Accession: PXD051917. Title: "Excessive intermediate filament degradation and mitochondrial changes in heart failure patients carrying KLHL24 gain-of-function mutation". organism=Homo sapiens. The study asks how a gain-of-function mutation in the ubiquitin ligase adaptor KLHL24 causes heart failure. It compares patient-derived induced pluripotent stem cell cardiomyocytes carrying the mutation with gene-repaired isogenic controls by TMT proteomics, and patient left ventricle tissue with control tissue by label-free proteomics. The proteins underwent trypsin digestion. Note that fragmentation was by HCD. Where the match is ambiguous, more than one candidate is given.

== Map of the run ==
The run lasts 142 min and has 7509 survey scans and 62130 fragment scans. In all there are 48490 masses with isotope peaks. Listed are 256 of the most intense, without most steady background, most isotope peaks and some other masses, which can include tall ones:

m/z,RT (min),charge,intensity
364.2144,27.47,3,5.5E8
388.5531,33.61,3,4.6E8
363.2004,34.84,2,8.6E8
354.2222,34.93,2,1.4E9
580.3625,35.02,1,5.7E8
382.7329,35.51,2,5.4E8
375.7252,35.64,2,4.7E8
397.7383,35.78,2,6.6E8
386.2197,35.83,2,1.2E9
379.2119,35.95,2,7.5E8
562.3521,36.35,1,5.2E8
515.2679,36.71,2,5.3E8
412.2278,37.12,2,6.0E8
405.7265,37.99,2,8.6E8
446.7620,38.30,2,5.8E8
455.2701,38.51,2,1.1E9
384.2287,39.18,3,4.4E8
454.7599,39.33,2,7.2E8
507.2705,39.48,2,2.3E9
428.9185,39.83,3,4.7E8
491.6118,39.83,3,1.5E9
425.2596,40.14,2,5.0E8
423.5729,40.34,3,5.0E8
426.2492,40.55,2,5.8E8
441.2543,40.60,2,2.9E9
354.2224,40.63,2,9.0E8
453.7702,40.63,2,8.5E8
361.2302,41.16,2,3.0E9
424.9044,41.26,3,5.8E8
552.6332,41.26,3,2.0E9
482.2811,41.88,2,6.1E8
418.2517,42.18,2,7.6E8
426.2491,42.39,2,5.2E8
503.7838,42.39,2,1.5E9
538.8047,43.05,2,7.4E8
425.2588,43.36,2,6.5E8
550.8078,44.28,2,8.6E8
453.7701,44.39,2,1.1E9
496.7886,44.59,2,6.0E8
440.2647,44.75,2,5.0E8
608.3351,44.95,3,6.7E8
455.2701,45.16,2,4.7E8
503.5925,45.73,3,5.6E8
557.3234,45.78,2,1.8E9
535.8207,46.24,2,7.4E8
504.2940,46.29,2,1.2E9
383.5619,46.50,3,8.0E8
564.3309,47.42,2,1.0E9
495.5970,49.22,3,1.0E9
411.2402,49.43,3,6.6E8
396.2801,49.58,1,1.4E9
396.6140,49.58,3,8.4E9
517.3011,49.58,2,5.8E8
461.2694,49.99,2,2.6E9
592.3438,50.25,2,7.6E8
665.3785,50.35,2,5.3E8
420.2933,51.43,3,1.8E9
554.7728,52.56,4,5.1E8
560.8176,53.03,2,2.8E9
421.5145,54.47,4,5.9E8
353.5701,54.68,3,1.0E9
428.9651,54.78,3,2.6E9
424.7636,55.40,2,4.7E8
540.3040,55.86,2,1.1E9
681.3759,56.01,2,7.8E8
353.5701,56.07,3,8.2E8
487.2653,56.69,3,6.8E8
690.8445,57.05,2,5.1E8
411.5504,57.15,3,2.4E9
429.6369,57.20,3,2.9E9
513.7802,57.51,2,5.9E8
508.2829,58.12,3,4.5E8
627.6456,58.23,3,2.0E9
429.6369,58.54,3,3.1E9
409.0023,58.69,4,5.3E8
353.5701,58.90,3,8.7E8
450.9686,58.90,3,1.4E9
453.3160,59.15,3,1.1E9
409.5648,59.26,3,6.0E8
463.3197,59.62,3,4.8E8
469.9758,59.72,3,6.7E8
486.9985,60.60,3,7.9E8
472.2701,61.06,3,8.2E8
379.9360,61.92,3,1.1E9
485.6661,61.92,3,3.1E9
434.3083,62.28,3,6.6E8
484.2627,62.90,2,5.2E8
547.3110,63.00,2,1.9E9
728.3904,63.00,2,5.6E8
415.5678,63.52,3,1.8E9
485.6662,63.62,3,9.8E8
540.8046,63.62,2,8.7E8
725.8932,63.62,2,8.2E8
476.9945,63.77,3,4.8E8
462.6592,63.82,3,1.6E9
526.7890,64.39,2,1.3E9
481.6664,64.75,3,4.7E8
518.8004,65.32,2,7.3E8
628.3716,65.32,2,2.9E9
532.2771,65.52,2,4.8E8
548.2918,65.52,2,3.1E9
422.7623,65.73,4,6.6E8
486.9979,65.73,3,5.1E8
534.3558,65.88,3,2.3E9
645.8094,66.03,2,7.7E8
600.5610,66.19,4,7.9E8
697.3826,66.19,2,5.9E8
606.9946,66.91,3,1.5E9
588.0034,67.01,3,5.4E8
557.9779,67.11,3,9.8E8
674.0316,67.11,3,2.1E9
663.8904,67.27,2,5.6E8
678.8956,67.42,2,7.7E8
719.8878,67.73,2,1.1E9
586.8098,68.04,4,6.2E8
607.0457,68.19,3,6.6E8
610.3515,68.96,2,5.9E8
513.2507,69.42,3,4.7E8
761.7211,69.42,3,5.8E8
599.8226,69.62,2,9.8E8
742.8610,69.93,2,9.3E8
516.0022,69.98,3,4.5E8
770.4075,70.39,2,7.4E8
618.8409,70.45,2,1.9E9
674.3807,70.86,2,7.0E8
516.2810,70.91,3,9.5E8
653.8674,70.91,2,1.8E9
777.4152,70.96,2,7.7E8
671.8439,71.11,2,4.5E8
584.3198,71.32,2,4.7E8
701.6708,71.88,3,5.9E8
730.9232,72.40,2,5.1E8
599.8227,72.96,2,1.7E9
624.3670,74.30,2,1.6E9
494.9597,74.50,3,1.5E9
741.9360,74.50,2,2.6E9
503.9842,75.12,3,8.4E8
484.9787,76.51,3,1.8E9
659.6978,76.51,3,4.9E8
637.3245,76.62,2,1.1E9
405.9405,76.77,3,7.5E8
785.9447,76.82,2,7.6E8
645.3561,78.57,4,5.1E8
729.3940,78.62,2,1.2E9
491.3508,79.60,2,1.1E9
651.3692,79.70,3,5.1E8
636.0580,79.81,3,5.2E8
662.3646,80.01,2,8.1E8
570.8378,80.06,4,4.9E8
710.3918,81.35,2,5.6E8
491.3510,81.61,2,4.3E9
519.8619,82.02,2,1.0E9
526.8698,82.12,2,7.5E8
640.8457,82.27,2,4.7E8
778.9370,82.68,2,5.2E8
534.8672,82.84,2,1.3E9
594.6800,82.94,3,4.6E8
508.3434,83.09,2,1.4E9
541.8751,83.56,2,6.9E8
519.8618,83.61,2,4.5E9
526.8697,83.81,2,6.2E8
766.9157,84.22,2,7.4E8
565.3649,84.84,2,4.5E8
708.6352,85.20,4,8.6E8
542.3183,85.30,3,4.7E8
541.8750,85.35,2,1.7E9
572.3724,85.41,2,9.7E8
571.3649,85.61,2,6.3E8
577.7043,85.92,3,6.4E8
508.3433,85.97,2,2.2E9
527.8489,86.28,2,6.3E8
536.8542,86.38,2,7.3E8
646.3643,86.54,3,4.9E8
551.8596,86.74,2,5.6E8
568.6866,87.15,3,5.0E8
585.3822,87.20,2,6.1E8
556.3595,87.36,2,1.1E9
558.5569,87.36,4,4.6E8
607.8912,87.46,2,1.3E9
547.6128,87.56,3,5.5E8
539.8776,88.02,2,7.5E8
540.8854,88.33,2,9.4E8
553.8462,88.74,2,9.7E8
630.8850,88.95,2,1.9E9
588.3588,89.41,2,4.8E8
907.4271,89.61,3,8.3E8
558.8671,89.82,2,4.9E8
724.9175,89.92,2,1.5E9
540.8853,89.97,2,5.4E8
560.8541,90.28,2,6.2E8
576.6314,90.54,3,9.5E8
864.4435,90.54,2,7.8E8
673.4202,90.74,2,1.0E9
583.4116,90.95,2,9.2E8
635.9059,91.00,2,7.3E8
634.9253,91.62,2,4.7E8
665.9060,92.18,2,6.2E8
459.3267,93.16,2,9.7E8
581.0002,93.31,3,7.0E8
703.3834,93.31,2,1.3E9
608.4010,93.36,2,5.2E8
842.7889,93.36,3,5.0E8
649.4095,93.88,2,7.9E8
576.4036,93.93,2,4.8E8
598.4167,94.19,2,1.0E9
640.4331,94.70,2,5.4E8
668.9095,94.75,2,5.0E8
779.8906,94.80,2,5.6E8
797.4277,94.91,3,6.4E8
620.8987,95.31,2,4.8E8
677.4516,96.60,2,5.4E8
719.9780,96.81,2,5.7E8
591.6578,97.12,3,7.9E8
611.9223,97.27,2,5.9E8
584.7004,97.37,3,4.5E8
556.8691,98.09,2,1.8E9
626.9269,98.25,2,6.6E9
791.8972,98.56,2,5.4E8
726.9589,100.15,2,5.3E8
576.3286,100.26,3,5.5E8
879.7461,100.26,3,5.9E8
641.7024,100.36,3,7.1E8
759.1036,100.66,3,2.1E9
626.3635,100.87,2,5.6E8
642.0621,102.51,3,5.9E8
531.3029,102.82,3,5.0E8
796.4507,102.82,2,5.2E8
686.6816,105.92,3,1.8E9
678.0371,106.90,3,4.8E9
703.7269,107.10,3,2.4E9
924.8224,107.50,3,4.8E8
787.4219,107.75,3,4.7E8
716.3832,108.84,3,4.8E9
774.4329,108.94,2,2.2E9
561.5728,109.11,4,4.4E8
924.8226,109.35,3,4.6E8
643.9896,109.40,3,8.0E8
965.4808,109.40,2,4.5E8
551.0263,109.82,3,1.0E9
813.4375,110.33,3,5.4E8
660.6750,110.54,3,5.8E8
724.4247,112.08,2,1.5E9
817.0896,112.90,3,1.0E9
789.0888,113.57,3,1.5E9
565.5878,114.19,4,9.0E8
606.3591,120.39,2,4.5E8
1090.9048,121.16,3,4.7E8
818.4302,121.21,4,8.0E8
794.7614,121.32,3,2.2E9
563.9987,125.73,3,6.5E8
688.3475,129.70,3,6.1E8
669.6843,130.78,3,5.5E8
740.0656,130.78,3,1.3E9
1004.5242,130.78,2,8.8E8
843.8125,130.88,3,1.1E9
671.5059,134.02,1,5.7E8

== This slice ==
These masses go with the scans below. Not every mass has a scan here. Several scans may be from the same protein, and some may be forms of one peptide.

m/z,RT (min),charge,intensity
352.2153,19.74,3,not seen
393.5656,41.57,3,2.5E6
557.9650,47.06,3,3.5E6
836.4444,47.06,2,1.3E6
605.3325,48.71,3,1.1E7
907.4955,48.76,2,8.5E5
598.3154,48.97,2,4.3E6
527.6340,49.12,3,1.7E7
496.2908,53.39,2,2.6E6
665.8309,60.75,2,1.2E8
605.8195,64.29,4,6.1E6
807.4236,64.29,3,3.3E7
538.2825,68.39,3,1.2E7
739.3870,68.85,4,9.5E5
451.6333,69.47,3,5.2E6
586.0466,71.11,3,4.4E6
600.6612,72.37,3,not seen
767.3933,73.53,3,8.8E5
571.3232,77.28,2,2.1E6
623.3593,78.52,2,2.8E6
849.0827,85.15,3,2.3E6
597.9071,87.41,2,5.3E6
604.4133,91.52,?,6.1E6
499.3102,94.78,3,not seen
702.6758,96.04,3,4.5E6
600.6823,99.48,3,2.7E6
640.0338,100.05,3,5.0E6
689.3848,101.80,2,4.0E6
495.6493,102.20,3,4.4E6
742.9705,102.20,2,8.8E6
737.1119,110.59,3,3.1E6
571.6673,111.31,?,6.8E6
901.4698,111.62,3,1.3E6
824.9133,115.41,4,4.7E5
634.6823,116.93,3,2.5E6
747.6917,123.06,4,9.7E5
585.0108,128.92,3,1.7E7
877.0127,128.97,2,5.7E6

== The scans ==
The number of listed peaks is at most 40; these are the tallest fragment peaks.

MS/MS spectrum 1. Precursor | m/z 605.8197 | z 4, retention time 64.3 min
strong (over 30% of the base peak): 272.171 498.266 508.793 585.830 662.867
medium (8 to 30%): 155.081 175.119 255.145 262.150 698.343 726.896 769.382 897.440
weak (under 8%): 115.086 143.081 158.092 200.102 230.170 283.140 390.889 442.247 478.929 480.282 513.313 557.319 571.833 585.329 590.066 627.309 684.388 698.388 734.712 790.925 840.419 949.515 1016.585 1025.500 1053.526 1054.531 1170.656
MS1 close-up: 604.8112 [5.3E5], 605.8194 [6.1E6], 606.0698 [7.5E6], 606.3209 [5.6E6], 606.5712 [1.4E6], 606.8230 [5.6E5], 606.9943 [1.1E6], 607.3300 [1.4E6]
Peak identities: 175.119 [y1] | 272.171 [y2] | 498.266 [y4] | 627.309 [y5] | 698.343 [y6] | 769.382 [y7] | 840.419 [y8] | 897.440 [y9] | 1025.500 [y11] | 480.282 [b7(2+)] | 1016.585 [b8] | 508.793 [b8(2+)] | 557.319 [b9(2+)] | 1170.656 [b10] | 585.830 [b10(2+)] | 662.867 [b12(2+)] | 698.388 [b13(2+)] | 726.896 [b14(2+)] | 790.925 [b16(2+)] | 158.092 [y1-NH3] | 255.145 [y2-NH3] | 115.086 [internal AA-CO] | 143.081 [internal AA] | 155.081 [internal GP] | 200.102 [internal AAG] | 283.140 [internal AGPG]
Best candidate: (tmtpro)-LRGDAAAGPGPGAGAGAAAEPEPR (confidence 99%)

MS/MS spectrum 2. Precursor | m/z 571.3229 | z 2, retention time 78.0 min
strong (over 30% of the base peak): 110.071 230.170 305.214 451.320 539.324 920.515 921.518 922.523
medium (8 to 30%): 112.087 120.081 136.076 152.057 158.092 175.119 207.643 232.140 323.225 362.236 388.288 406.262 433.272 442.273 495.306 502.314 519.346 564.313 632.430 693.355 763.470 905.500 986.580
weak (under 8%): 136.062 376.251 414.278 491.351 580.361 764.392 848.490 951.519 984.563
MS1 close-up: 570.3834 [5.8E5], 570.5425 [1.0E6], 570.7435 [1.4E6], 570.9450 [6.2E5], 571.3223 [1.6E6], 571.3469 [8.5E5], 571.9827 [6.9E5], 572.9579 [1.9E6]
Peak identities: 175.119 [y1] | 232.140 [y2] | 406.262 [b1] | 519.346 [b2] | 632.430 [b3] | 763.470 [b4] | 158.092 [y1-NH3] | 491.351 [a2] | 539.324 [precursor-CH4SO(2+)] | 112.087 [immonium R-NH3] | 305.214 [cleaved tag]
Best candidate: (tmtpro)-TILMM(ox)GR (confidence 90%); or (tmtpro)-TILM(ox)MGR (confidence 5%)
The site of the modification is ambiguous.

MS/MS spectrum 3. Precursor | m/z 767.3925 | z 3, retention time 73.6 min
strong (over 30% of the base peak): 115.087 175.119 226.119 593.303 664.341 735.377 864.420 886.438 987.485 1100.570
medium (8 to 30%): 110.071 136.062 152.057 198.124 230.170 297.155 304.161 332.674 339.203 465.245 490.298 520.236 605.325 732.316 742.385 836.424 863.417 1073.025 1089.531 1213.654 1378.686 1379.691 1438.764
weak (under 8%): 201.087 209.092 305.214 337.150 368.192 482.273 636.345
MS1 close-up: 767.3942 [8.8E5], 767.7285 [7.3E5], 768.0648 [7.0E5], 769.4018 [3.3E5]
Peak identities: 175.119 [y1] | 304.161 [y2] | 520.236 [y4] | 732.316 [y6] | 490.298 [b4-NH3(2+)] | 305.214 [cleaved tag]
Best candidate: (tmtpro)-SGK(tmtpro)DSEAWVPDSEER (confidence 90%)
Probably mixed in: (tmtpro)-C(cam)QAAEPQIITGSHDTTIR, charge 3, m/z 768.06; its peaks: 593.303 [b2] | 605.325 [y5] | 664.341 [b3] | 735.377 [b4] | 742.385 [y6] | 864.420 [b5] | 886.438 [y8] | 987.485 [y9] | 1089.531 [b7] | 1100.570 [y10] | 1213.654 [y11] | 1438.764 [y13]

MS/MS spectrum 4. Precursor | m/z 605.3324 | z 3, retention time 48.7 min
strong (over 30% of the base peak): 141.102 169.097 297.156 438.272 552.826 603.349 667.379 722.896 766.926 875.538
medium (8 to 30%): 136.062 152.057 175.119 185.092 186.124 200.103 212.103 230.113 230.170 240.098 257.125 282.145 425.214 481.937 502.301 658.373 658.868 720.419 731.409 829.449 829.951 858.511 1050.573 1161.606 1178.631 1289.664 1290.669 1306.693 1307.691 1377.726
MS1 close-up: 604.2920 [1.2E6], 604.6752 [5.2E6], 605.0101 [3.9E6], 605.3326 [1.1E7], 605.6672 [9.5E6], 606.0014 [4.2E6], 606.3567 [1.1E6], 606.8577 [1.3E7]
Peak identities: 175.119 [y1] | 875.538 [y6] | 438.272 [y6(2+)] | 502.301 [y7(2+)] | 552.826 [y8(2+)] | 603.349 [y9(2+)] | 667.379 [y10(2+)] | 731.409 [y11(2+)] | 766.926 [y12(2+)] | 185.092 [b2] | 282.145 [b3] | 858.511 [y6-NH3] | 658.373 [y10-H2O(2+)] | 658.868 [y10-NH3(2+)] | 722.896 [y11-NH3(2+)] | 141.102 [internal AP-CO] | 169.097 [internal AP] | 200.103 [internal AQ] | 212.103 [internal PGG] | 230.113 [internal QT] | 257.125 [internal QQ] | 297.156 [internal PAQ] | 425.214 [internal PAQQ]
Best candidate: (ac)-AAPAQQTTQPGGGK(tmtpro)R (confidence 99%)

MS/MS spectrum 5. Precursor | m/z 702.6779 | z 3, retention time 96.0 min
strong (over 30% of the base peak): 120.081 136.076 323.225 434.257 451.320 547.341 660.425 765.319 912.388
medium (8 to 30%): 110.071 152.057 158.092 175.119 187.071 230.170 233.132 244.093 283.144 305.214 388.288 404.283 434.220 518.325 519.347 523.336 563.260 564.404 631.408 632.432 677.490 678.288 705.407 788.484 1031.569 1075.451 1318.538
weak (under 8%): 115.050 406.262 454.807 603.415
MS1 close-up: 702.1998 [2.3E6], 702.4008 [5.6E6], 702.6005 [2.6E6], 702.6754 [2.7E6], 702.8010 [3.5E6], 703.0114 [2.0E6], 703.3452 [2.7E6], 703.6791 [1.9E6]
Peak identities: 175.119 [y1] | 434.220 [y3] | 563.260 [y4] | 678.288 [y5] | 765.319 [y6] | 912.388 [y7] | 1075.451 [y8] | 1318.538 [y11] | 434.257 [b1] | 547.341 [b2] | 660.425 [b3] | 788.484 [b4] | 1031.569 [b7] | 158.092 [y1-NH3] | 406.262 [a1] | 519.347 [a2] | 632.432 [a3] | 115.050 [internal GG] | 187.071 [internal GE] | 244.093 [internal GGE] | 120.081 [immonium F] | 136.076 [immonium Y] | 305.214 [cleaved tag]
Best candidate: (tmtpro)-ELIQGGEYFSDEQMR (confidence 99%)

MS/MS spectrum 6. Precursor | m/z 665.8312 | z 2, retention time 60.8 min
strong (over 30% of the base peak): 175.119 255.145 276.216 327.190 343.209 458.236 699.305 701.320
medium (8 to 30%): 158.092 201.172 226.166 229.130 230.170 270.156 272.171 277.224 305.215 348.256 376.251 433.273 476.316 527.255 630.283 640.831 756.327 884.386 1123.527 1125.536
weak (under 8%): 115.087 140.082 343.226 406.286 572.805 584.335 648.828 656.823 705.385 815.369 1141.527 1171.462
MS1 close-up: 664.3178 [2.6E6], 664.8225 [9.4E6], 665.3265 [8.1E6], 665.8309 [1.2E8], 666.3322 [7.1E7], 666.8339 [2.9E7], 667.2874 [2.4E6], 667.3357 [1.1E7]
Peak identities: no ion series assigned
Best candidate: no peptide assigned

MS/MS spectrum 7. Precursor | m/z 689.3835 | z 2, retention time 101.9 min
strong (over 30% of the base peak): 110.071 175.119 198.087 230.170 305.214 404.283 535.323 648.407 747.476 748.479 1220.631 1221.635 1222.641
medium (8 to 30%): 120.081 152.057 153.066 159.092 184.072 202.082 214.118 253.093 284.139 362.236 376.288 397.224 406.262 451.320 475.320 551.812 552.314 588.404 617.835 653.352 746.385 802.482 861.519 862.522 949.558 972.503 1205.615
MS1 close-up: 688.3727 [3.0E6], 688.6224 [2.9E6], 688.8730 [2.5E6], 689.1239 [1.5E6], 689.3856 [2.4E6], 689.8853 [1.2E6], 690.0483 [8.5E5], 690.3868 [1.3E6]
Peak identities: 175.119 [y1] | 972.503 [y7] | 406.262 [b1] | 802.482 [b4] | 475.320 [a2] | 159.092 [immonium W] | 305.214 [cleaved tag]
Best candidate: (tmtpro)-TPWLWNTR (confidence 90%)

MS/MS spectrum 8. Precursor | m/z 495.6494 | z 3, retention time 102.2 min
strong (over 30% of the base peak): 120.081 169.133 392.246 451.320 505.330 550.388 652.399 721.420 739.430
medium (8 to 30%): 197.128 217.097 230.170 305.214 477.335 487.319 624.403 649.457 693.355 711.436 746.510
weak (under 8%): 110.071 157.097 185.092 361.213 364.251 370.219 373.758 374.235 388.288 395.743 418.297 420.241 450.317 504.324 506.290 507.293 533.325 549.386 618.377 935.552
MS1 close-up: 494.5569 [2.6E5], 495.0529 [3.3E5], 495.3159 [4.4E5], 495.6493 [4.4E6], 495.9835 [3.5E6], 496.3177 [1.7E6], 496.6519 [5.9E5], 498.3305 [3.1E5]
Peak identities: 451.320 [y1] | 550.388 [y2] | 649.457 [y3] | 746.510 [y4] | 373.758 [y4(2+)] | 392.246 [b1] | 505.330 [b2] | 652.399 [b3] | 739.430 [b4] | 935.552 [b6] | 487.319 [b2-H2O] | 721.420 [b4-H2O] | 364.251 [a1] | 477.335 [a2] | 624.403 [a3] | 711.436 [a4] | 157.097 [internal SP-CO] | 169.133 [internal PV-CO] | 185.092 [internal SP] | 197.128 [internal PV] | 120.081 [immonium F] | 305.214 [cleaved tag]
Best candidate: (tmtpro)-SIFSPVVK(tmtpro) (confidence 99%)

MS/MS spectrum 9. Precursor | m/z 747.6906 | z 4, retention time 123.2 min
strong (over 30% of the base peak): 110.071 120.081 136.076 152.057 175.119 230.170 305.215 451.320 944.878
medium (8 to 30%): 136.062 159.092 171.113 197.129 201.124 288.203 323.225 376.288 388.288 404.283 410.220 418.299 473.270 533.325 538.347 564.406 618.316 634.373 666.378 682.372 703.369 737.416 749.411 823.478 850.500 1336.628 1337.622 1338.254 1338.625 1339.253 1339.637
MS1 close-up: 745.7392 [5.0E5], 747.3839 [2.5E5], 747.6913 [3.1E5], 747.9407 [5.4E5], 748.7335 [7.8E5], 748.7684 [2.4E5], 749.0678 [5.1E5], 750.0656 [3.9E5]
Peak identities: 451.320 [y1] | 404.283 [b1] | 666.378 [b3] | 737.416 [b4] | 850.500 [b5] | 376.288 [a1] | 120.081 [immonium F] | 305.215 [cleaved tag]
Best candidate: (tmtpro)-VFDAIMNFK(tmtpro)K(tmtpro)EETAK(tmtpro) (confidence 90%)

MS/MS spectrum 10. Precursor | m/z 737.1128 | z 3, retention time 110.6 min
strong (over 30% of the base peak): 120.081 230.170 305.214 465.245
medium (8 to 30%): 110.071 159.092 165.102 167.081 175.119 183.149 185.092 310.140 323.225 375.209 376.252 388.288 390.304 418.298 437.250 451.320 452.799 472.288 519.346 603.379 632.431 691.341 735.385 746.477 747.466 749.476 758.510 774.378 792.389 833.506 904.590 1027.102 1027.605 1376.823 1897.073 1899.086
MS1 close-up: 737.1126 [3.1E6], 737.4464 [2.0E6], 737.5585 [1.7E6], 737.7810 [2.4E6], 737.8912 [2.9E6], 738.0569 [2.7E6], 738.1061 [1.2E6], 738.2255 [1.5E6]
Peak identities: 175.119 [y1] | 472.288 [y4] | 904.590 [y5] | 452.799 [y5(2+)] | 1376.823 [y9] | 418.298 [b1] | 519.346 [b2] | 632.431 [b3] | 746.477 [b4] | 833.506 [b5] | 390.304 [a1] | 120.081 [immonium F] | 305.214 [cleaved tag]
Best candidate: (tmtpro)-LTLNSPIFDK(tmtpro)PLSR (confidence 99%)

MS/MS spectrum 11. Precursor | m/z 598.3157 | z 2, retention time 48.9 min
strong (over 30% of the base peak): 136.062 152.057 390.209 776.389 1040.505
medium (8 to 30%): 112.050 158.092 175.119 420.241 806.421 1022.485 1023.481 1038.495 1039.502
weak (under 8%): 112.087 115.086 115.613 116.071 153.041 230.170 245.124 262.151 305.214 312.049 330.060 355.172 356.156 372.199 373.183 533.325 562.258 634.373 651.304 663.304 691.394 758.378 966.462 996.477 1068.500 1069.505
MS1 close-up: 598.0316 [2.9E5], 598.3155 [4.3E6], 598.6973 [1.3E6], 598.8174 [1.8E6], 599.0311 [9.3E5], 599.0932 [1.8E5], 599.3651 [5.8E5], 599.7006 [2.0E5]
Peak identities: 175.119 [y1] | 262.151 [y2] | 390.209 [y3] | 562.258 [y5] | 663.304 [y6] | 776.389 [y7] | 420.241 [b1] | 533.325 [b2] | 634.373 [b3] | 691.394 [b4] | 806.421 [b5] | 158.092 [y1-NH3] | 245.124 [y2-NH3] | 372.199 [y3-H2O] | 373.183 [y3-NH3] | 758.378 [y7-H2O] | 112.087 [immonium R-NH3] | 305.214 [cleaved tag]
Best candidate: (tmtpro)-DLTGDQSR (confidence 99%)

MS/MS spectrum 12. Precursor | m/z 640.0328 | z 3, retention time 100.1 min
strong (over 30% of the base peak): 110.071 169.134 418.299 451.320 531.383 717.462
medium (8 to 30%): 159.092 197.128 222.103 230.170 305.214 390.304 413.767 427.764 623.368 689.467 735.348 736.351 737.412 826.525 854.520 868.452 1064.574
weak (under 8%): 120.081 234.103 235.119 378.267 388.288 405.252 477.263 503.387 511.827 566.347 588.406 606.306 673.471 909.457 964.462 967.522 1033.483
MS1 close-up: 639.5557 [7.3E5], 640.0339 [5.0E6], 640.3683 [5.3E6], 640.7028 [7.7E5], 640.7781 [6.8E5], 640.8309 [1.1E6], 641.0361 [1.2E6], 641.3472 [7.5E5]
Peak identities: 451.320 [y1] | 566.347 [y2] | 623.368 [y3] | 737.412 [y4] | 868.452 [y5] | 967.522 [y6] | 1064.574 [y7] | 418.299 [b1] | 531.383 [b2] | 717.462 [b3] | 854.520 [b4] | 427.764 [b4(2+)] | 390.304 [a1] | 503.387 [a2] | 689.467 [a3] | 826.525 [a4] | 169.134 [internal PV-CO] | 197.128 [internal PV] | 235.119 [internal HP] | 110.071 [immonium H] | 159.092 [immonium W] | 305.214 [cleaved tag]
Best candidate: (tmtpro)-LLWHPVMNGDK(tmtpro) (confidence 99%)

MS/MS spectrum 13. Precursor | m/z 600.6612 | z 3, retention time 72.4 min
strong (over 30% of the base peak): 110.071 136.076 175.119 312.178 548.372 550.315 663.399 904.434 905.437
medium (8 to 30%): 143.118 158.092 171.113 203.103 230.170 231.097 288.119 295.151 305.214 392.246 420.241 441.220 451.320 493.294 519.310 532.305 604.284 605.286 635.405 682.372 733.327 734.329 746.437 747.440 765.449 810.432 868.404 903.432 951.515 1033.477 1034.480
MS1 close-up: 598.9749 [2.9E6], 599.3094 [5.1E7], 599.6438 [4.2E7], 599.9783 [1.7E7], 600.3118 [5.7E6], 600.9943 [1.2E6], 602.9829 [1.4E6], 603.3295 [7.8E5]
Peak identities: 451.320 [y1] | 548.372 [y2] | 663.399 [y3] | 420.241 [b1] | 519.310 [b2] | 682.372 [b3] | 810.432 [b4] | 746.437 [y4-H2O] | 392.246 [a1] | 136.076 [immonium Y] | 305.214 [cleaved tag]
Best candidate: (tmtpro)-DVYQEPTDPK(tmtpro) (confidence 99%)
Probably mixed in: (tmtpro)-STGLTEGLEYEHR, charge 3, m/z 599.31; its peaks: 175.119 [y1] | 312.178 [y2] | 441.220 [y3] | 493.294 [b2] | 550.315 [b3] | 604.284 [y4] | 733.327 [y5] | 903.432 [y7]

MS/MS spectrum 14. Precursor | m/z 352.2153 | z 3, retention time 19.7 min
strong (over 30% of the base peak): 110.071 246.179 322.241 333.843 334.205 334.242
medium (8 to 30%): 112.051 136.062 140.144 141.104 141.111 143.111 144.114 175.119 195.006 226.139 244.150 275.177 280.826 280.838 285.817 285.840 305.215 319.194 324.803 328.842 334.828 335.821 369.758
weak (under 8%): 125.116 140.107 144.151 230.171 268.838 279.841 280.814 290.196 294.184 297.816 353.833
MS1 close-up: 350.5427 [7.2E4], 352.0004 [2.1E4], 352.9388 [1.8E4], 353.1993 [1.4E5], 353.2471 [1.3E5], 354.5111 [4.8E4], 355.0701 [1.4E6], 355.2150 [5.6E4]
Peak identities: no ion series assigned
Best candidate: unknown

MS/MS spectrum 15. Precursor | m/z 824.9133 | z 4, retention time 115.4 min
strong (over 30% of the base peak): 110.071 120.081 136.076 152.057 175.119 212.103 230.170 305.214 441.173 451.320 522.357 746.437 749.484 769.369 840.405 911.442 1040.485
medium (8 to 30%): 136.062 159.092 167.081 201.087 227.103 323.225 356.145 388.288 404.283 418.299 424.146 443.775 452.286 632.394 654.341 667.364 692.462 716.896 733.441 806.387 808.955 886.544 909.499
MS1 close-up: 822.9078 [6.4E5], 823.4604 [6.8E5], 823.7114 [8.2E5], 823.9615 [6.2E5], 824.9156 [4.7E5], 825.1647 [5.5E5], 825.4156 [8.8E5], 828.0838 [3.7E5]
Peak identities: 451.320 [y1] | 522.357 [y2] | 692.462 [y4] | 749.484 [y5] | 886.544 [y6] | 443.775 [y6(2+)] | 667.364 [y10(2+)] | 716.896 [y11(2+)] | 808.955 [y13(2+)] | 452.286 [b1] | 654.341 [b3] | 769.369 [b4] | 840.405 [b5] | 911.442 [b6] | 1040.485 [b7] | 201.087 [internal AE] | 212.103 [internal PN] | 227.103 [internal EP] | 441.173 [internal PNND] | 110.071 [immonium H] | 120.081 [immonium F] | 305.214 [cleaved tag]
Best candidate: (tmtpro)-FSDDAAEPNNDAEALVNGFEHGGLAK(tmtpro) (confidence 99%)

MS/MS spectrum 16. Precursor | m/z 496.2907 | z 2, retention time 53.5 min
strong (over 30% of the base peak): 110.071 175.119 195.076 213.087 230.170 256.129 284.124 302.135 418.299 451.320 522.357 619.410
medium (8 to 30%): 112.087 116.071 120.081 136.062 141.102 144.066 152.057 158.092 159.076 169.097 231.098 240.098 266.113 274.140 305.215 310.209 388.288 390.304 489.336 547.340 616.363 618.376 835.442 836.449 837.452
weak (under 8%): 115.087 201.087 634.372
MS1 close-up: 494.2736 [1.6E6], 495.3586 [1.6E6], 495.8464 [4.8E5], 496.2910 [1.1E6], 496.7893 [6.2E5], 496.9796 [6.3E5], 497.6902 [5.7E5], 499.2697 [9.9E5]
Peak identities: 451.320 [y1] | 522.357 [y2] | 619.410 [y3] | 144.066 [b1] | 231.098 [b2] | 302.135 [b3] | 213.087 [b2-H2O] | 284.124 [b3-H2O] | 116.071 [a1] | 274.140 [a3] | 141.102 [internal AP-CO] | 159.076 [internal SA] | 169.097 [internal AP] | 305.215 [cleaved tag]
Best candidate: (ac)-TSAAPAK(tmtpro) (confidence 99%)

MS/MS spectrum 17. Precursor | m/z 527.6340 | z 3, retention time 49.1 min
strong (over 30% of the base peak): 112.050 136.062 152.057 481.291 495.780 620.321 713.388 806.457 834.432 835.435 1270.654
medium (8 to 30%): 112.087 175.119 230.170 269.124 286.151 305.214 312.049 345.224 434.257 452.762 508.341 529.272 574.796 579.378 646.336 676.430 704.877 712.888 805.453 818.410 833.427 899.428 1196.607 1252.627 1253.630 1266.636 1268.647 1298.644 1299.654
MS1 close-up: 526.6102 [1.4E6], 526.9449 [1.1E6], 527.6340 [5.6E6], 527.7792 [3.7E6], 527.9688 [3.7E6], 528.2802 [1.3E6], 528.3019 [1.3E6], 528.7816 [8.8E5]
Peak identities: 508.341 [y2] | 579.378 [y3] | 676.430 [y4] | 481.291 [y6(2+)] | 434.257 [b1] | 620.321 [b3] | 112.087 [immonium R-NH3] | 305.214 [cleaved tag]
Best candidate: (tmtpro)-EADERPAGK(tmtpro) (confidence 99%)

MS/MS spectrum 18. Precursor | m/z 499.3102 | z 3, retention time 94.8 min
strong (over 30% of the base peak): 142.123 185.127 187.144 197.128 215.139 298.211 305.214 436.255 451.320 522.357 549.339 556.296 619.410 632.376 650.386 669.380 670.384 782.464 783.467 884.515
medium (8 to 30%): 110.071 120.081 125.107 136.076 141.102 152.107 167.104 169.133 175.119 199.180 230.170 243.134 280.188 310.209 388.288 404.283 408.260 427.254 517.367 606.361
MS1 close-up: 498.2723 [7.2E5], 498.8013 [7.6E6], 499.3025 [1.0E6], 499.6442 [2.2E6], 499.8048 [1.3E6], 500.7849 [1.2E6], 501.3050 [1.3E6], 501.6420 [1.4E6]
Peak identities: 451.320 [y1] | 522.357 [y2] | 619.410 [y3] | 310.209 [y3(2+)] | 436.255 [b1] | 549.339 [b2] | 650.386 [b3] | 632.376 [b3-H2O] | 408.260 [a1] | 305.214 [cleaved tag]
Best candidate: (tmtpro)-MLTINPAK(tmtpro) (confidence 99%)

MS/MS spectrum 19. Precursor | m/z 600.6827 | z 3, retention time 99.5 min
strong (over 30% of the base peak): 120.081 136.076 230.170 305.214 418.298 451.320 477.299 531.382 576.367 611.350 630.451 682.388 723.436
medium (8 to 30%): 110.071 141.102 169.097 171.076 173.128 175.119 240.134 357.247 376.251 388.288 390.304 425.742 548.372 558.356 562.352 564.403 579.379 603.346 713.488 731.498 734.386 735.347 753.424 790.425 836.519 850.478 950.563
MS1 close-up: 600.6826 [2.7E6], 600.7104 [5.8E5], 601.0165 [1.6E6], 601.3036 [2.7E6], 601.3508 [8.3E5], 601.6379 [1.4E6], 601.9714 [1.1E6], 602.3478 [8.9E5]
Peak identities: 451.320 [y1] | 611.350 [y2] | 682.388 [y3] | 753.424 [y4] | 850.478 [y5] | 425.742 [y5(2+)] | 376.251 [b1] | 477.299 [b2] | 576.367 [b3] | 723.436 [b4] | 836.519 [b5] | 950.563 [b6] | 558.356 [b3-H2O] | 548.372 [a3] | 141.102 [internal PA-CO] | 169.097 [internal PA] | 240.134 [internal PAA] | 120.081 [immonium F] | 305.214 [cleaved tag]
Best candidate: (tmtpro)-ATVFLNPAAC(cam)K(tmtpro) (confidence 99%)

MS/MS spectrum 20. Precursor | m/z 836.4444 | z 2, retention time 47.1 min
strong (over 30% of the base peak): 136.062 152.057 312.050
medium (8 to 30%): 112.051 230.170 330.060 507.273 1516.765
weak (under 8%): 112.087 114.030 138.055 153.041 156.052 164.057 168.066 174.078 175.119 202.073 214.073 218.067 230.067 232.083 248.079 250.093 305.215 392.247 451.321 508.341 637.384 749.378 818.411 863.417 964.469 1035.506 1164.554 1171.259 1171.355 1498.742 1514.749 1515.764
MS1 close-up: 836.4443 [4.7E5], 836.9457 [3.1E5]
Peak identities: 451.321 [y1] | 508.341 [y2] | 637.384 [y3] | 392.247 [b1] | 507.273 [b2] | 749.378 [b4] | 863.417 [b5] | 964.469 [b6] | 1035.506 [b7] | 1164.554 [b8] | 305.215 [cleaved tag]
Best candidate: (tmtpro)-SDQNNTAEGK(tmtpro) (confidence 90%)

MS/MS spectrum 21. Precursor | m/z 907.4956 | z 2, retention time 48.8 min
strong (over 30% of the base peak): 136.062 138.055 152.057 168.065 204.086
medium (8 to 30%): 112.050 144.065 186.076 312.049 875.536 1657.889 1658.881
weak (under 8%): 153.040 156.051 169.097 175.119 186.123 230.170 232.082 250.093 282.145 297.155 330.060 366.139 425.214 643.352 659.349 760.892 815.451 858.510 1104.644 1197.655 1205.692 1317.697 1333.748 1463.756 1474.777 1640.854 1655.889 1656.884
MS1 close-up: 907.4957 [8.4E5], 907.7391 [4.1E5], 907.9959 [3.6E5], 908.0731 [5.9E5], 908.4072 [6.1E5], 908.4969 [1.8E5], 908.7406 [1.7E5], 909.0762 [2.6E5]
The same neutral mass as scan 4, in a different charge state and at about the same time. The peaks in common include scan 4's b3, y1 and y6.
Peak identities: 175.119 [y1] | 875.536 [y6] | 1104.644 [y8] | 1205.692 [y9] | 1333.748 [y10] | 815.451 [y13(2+)] | 282.145 [b3] | 858.510 [y6-NH3]
Best candidate: (ac)-AAPAQQTTQPGGGK(tmtpro)R (confidence 90%)

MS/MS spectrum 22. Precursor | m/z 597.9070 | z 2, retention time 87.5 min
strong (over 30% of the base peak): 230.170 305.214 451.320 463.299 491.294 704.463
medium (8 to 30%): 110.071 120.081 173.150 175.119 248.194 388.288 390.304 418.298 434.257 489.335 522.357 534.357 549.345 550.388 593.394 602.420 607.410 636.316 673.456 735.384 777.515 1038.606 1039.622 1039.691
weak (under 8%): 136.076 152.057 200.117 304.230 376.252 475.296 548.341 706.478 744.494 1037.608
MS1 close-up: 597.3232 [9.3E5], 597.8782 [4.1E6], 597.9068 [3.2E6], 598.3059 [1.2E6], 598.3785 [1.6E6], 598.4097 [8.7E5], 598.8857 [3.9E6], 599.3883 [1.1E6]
Peak identities: no ion series assigned
Best candidate: not identified

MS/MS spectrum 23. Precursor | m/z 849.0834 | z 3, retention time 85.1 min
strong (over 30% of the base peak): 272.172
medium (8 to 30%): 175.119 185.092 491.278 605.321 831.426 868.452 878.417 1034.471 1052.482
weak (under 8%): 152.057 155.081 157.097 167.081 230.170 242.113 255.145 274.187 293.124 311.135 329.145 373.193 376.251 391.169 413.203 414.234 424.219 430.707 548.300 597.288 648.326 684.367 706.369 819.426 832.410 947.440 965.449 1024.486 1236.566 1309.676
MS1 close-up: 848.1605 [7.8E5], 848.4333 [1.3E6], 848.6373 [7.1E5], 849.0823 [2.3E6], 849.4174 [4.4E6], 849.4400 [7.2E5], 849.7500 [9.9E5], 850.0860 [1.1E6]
Peak identities: 175.119 [y1] | 272.172 [y2] | 684.367 [y6] | 868.452 [y8] | 1309.676 [y13] | 376.251 [b1] | 491.278 [b2] | 548.300 [b3] | 605.321 [b4] | 706.369 [b5] | 878.417 [b7] | 965.449 [b8] | 1052.482 [b9] | 1236.566 [b11] | 255.145 [y2-NH3] | 947.440 [b8-H2O] | 1034.471 [b9-H2O] | 1024.486 [a9] | 155.081 [internal PG] | 157.097 [internal SP-CO] | 167.081 [internal SP-H2O] | 185.092 [internal SP] | 242.113 [internal SPG] | 329.145 [internal SPGS] | 413.203 [internal PLSD] | 597.288 [internal PSPLSD]
Best candidate: (tmtpro)-ADGGTGDSSPSPGSSLPSPLSDPR (confidence 99%)

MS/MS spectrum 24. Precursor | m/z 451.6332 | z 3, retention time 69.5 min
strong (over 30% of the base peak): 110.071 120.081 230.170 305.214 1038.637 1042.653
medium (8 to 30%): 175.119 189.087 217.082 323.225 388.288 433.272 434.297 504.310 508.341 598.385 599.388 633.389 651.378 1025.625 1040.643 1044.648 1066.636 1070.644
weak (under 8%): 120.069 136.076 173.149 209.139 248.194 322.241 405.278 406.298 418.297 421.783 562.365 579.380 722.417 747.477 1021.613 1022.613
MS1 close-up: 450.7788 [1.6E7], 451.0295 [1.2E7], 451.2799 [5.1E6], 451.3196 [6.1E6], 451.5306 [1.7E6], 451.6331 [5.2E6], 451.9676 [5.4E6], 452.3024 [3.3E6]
Peak identities: no ion series assigned
Best candidate: unidentified

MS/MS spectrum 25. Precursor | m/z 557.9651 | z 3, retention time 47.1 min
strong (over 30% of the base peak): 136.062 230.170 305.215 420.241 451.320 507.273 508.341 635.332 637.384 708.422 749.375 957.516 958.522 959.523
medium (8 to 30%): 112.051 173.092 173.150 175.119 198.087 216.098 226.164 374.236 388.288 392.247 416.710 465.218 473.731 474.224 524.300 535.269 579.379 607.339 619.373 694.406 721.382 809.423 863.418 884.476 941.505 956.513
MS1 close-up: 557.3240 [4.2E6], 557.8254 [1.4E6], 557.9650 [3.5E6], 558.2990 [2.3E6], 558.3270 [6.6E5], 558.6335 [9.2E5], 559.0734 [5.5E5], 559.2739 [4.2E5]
Same neutral mass as scan 20, in a different charge state and at about the same time. Shared peaks include that scan's b1, b2, b4, b5, y1, y2 and y3.
Peak identities: 451.320 [y1] | 226.164 [y1(2+)] | 508.341 [y2] | 637.384 [y3] | 708.422 [y4] | 392.247 [b1] | 507.273 [b2] | 635.332 [b3] | 749.375 [b4] | 863.418 [b5] | 619.373 [y3-H2O] | 607.339 [a3] | 721.382 [a4] | 173.092 [internal TA] | 198.087 [internal NT-H2O] | 216.098 [internal NT] | 305.215 [cleaved tag]
Best candidate: (tmtpro)-SDQNNTAEGK(tmtpro) (confidence 99%)

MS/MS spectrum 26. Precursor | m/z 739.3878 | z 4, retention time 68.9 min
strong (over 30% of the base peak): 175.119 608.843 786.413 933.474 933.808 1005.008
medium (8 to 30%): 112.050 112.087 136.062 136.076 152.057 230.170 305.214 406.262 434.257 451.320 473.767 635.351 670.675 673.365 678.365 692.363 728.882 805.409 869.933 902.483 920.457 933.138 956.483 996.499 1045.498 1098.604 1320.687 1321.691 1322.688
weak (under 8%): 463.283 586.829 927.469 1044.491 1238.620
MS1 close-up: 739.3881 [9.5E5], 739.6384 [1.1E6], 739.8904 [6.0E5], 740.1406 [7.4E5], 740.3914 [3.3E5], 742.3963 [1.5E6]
Peak identities: 175.119 [y1] | 635.351 [y5] | 608.843 [y10(2+)] | 673.365 [y11(2+)] | 786.413 [y13(2+)] | 956.483 [y16(2+)] | 1005.008 [y17(2+)] | 406.262 [b1] | 463.283 [b2] | 473.767 [b6(2+)] | 692.363 [b10(2+)] | 805.409 [b12(2+)] | 869.933 [b13(2+)] | 920.457 [b14(2+)] | 927.469 [b22(3+)] | 902.483 [y7-NH3] | 1098.604 [y9-NH3] | 728.882 [y12-H2O(2+)] | 996.499 [y17-NH3(2+)] | 112.087 [immonium R-NH3] | 136.076 [immonium Y] | 305.214 [cleaved tag]
Best candidate: (tmtpro)-TGPTERPPNEPEETPVQRPSLYR (confidence 90%)

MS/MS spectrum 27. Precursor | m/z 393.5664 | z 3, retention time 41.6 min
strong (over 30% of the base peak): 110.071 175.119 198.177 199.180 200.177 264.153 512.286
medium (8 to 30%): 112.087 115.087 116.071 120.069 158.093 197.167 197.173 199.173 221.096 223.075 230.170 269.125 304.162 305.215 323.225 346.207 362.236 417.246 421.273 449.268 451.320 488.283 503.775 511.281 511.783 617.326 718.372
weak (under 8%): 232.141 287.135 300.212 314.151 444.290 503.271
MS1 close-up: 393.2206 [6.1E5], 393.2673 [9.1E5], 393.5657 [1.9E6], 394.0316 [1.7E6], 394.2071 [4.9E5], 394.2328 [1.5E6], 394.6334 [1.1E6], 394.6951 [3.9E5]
Peak identities: 175.119 [y1] | 304.162 [y2] | 417.246 [y3] | 488.283 [y4] | 617.326 [y5] | 718.372 [y6] | 346.207 [b3(2+)] | 158.093 [y1-NH3] | 287.135 [y2-NH3] | 112.087 [immonium R-NH3] | 305.215 [cleaved tag]
Best candidate: (tmtpro)-RTEALER (confidence 50%); or (tmtpro)-RTEAIER (confidence 50%)
These differ only by I and L, which have the same mass.

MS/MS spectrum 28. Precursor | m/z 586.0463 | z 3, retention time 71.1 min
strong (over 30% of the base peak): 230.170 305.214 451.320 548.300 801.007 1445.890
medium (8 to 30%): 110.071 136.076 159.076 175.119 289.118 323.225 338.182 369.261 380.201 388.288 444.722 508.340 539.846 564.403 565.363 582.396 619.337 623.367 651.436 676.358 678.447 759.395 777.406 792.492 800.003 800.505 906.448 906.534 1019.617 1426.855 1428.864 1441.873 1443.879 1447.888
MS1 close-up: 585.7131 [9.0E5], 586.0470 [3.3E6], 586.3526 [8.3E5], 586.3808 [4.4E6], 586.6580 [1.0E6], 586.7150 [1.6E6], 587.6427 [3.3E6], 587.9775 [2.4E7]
Peak identities: 451.320 [y1] | 565.363 [y2] | 678.447 [y3] | 792.492 [y4] | 906.534 [y5] | 1019.617 [y6] | 369.261 [b1(2+)] | 539.846 [b4(2+)] | 305.214 [cleaved tag]
Best candidate: (tmtpro)-K(tmtpro)INNLNK(tmtpro) (confidence 50%); or (tmtpro)-K(tmtpro)LNNLNK(tmtpro) (confidence 50%)
These differ only by I and L, which have the same mass.

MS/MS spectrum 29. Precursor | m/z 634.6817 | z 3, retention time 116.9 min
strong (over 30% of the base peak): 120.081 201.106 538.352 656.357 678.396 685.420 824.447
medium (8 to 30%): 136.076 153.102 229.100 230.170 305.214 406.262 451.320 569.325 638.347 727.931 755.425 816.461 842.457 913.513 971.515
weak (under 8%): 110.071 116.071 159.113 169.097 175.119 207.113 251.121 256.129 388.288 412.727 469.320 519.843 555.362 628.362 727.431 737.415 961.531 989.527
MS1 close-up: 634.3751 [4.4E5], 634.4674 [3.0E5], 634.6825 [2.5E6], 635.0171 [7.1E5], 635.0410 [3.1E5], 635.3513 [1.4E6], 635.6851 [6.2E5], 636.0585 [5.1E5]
Peak identities: 451.320 [y1] | 538.352 [y2] | 685.420 [y3] | 816.461 [y4] | 913.513 [y5] | 406.262 [b1] | 569.325 [b2] | 656.357 [b3] | 755.425 [b4] | 842.457 [b5] | 989.527 [b6] | 638.347 [b3-H2O] | 737.415 [b4-H2O] | 824.447 [b5-H2O] | 971.515 [b6-H2O] | 628.362 [a3] | 727.431 [a4] | 961.531 [a6] | 201.106 [internal PM-CO] | 229.100 [internal PM] | 120.081 [immonium F] | 136.076 [immonium Y] | 305.214 [cleaved tag]
Best candidate: (tmtpro)-TYSVSFPMFSK(tmtpro) (confidence 99%)

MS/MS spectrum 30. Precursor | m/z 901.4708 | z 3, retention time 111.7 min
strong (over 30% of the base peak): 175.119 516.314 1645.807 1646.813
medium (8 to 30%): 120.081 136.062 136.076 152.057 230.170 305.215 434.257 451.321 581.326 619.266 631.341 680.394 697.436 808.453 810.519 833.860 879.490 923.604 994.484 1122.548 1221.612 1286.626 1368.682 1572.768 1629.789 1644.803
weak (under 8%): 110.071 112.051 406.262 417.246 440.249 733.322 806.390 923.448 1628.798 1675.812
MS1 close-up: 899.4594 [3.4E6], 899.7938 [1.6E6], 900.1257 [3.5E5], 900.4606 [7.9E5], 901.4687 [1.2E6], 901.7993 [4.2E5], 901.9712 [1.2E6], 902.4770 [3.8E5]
Peak identities: 175.119 [y1] | 697.436 [y7] | 810.519 [y8] | 923.604 [y9] | 619.266 [b8(2+)] | 733.322 [b10(2+)] | 833.860 [b12(2+)] | 994.484 [b15-H2O(2+)] | 305.215 [cleaved tag]
Best candidate: (tmtpro)-DRDNDSDDVESNLLLPAGIALR (confidence 90%)

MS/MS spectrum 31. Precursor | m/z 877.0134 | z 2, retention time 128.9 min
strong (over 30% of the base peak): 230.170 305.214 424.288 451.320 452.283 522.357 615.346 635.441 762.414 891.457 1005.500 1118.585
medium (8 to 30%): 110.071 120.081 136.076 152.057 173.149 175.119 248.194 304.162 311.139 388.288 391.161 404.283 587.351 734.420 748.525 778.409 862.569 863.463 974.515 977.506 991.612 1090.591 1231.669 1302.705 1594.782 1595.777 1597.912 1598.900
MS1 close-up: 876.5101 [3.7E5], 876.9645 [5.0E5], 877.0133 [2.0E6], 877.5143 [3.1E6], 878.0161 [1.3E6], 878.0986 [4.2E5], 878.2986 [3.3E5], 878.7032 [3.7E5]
Peak identities: 451.320 [y1] | 522.357 [y2] | 635.441 [y3] | 748.525 [y4] | 862.569 [y5] | 991.612 [y6] | 452.283 [b1] | 615.346 [b2] | 762.414 [b3] | 891.457 [b4] | 1005.500 [b5] | 1118.585 [b6] | 1231.669 [b7] | 1302.705 [b8] | 424.288 [a1] | 587.351 [a2] | 734.420 [a3] | 863.463 [a4] | 977.506 [a5] | 1090.591 [a6] | 311.139 [internal YF] | 391.161 [internal FEN] | 120.081 [immonium F] | 136.076 [immonium Y] | 305.214 [cleaved tag]
Best candidate: (tmtpro)-FYFENLLAK(tmtpro) (confidence 99%)

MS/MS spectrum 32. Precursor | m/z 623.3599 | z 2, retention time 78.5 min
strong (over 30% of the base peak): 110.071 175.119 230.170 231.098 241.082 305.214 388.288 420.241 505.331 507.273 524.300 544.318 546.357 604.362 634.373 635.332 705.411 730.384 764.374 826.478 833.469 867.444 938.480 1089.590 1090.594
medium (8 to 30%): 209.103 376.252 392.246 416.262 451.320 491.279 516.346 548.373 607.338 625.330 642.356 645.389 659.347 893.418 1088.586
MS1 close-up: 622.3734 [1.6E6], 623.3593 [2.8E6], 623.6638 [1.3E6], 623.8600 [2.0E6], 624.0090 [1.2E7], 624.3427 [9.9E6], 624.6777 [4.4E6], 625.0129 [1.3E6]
Peak identities: 175.119 [y1] | 416.262 [y3] | 642.356 [y5] | 826.478 [y7] | 420.241 [b1] | 491.279 [b2] | 604.362 [b3] | 625.330 [y5-NH3] | 392.246 [a1] | 305.214 [cleaved tag]
Best candidate: (tmtpro)-DALPELQR (confidence 95%)
Probably mixed in: (tmtpro)-SLEAQVAHADQQLR, charge 3, m/z 624.01; its peaks: 505.331 [b2] | 544.318 [y4] | 634.373 [b3] | 659.347 [y5] | 705.411 [b4] | 730.384 [y6] | 833.469 [b5] | 867.444 [y7] | 938.480 [y8]

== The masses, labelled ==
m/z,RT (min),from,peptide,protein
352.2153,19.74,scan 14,no label,-
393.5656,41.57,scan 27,(tmtpro)-RTEALER (I or L uncertain),TJAP1 (or a close relative)
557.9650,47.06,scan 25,(tmtpro)-SDQNNTAEGK(tmtpro),THUMPD1
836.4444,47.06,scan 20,(tmtpro)-SDQNNTAEGK(tmtpro),THUMPD1
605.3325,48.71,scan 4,(ac)-AAPAQQTTQPGGGK(tmtpro)R,THUMPD1
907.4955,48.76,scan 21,(ac)-AAPAQQTTQPGGGK(tmtpro)R,THUMPD1
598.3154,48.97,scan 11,(tmtpro)-DLTGDQSR,MYOF
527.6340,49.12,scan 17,(tmtpro)-EADERPAGK(tmtpro),MYOF
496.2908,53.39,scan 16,(ac)-TSAAPAK(tmtpro),TJAP1
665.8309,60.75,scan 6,no label,-
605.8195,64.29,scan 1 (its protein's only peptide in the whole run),(tmtpro)-LRGDAAAGPGPGAGAGAAAEPEPR,NXN (rests on one peptide)
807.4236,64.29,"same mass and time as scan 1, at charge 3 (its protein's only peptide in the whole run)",(tmtpro)-LRGDAAAGPGPGAGAGAAAEPEPR,NXN (rests on one peptide)
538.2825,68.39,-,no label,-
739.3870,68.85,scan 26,(tmtpro)-TGPTERPPNEPEETPVQRPSLYR,AGK
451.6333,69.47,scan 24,no label,-
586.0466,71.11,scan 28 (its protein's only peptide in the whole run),(tmtpro)-K(tmtpro)INNLNK(tmtpro) (I or L uncertain),KIFBP (or a close relative) (rests on one peptide)
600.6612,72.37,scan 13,(tmtpro)-DVYQEPTDPK(tmtpro),FURIN
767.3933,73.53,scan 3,(tmtpro)-SGK(tmtpro)DSEAWVPDSEER,CCDC97
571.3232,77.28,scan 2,(tmtpro)-TILMM(ox)GR (site uncertain),EEF2
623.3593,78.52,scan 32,(tmtpro)-DALPELQR,TJAP1
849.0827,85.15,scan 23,(tmtpro)-ADGGTGDSSPSPGSSLPSPLSDPR,BICD2
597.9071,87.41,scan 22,no label,-
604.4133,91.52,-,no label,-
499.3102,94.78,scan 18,(tmtpro)-MLTINPAK(tmtpro),CAMK2B (or a close relative)
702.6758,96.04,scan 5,(tmtpro)-ELIQGGEYFSDEQMR,CCDC97
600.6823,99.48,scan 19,(tmtpro)-ATVFLNPAAC(cam)K(tmtpro),AGK
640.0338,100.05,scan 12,(tmtpro)-LLWHPVMNGDK(tmtpro),MYOF
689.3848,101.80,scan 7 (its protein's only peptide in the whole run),(tmtpro)-TPWLWNTR,CERS6 (rests on one peptide)
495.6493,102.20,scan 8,(tmtpro)-SIFSPVVK(tmtpro),MYOF
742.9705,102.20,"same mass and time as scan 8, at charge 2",(tmtpro)-SIFSPVVK(tmtpro),MYOF
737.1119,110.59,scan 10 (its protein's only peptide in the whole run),(tmtpro)-LTLNSPIFDK(tmtpro)PLSR,CDK16 (rests on one peptide)
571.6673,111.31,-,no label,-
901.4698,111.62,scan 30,(tmtpro)-DRDNDSDDVESNLLLPAGIALR,MYOF
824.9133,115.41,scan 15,(tmtpro)-FSDDAAEPNNDAEALVNGFEHGGLAK(tmtpro),BICD2
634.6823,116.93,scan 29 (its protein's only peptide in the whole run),(tmtpro)-TYSVSFPMFSK(tmtpro),GPX7 (rests on one peptide)
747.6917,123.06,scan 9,(tmtpro)-VFDAIMNFK(tmtpro)K(tmtpro)EETAK(tmtpro),EEF2
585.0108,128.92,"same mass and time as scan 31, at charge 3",(tmtpro)-FYFENLLAK(tmtpro),CAMK2B
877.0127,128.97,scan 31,(tmtpro)-FYFENLLAK(tmtpro),CAMK2B

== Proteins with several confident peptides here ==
- Scans 2 and 9: 2 peptides of Elongation factor 2 (EEF2, P13639). These scans cover residues 300-314 and 450-456 of its 858 residues.
- Scans 3 and 5: 2 peptides of Coiled-coil domain-containing protein 97 (CCDC97, Q96F63). These scans cover residues 164-178 and 264-278 of its 343 residues.
- Scans 4, 20, 21 and 25: 2 peptides of THUMP domain-containing protein 1 (THUMPD1, Q9NXG2). These scans cover residues 2-16 and 295-304 of its 353 residues.
- Scans 8, 11, 12, 17 and 30: 5 peptides of Myoferlin (MYOF, Q9NZM1). These scans cover residues 90-97, 335-356, 1230-1237, 1248-1258 and 1977-1985 of its 2061 residues.
- Scans 15 and 23: 2 peptides of Protein bicaudal D homolog 2 (BICD2, Q8TD16). These scans cover residues 285-310 and 598-621 of its 824 residues.
- Scans 16, 27 and 32: 3 peptides of Tight junction-associated protein 1 (TJAP1, Q5JTD0). These scans cover residues 2-8, 62-68 and 437-444 of its 557 residues. 1 of the peptides could also come from a close relative.
- Scans 18 and 31: 2 peptides of Calcium/calmodulin-dependent protein kinase type II subunit beta (CAMK2B, Q13554). These scans cover residues 252-259 and 585-593 of its 666 residues. 1 of the peptides could also come from a close relative.
- Scans 19 and 26: 2 peptides of Acylglycerol kinase, mitochondrial (AGK, Q53H12). These scans cover residues 63-73 and 255-277 of its 422 residues.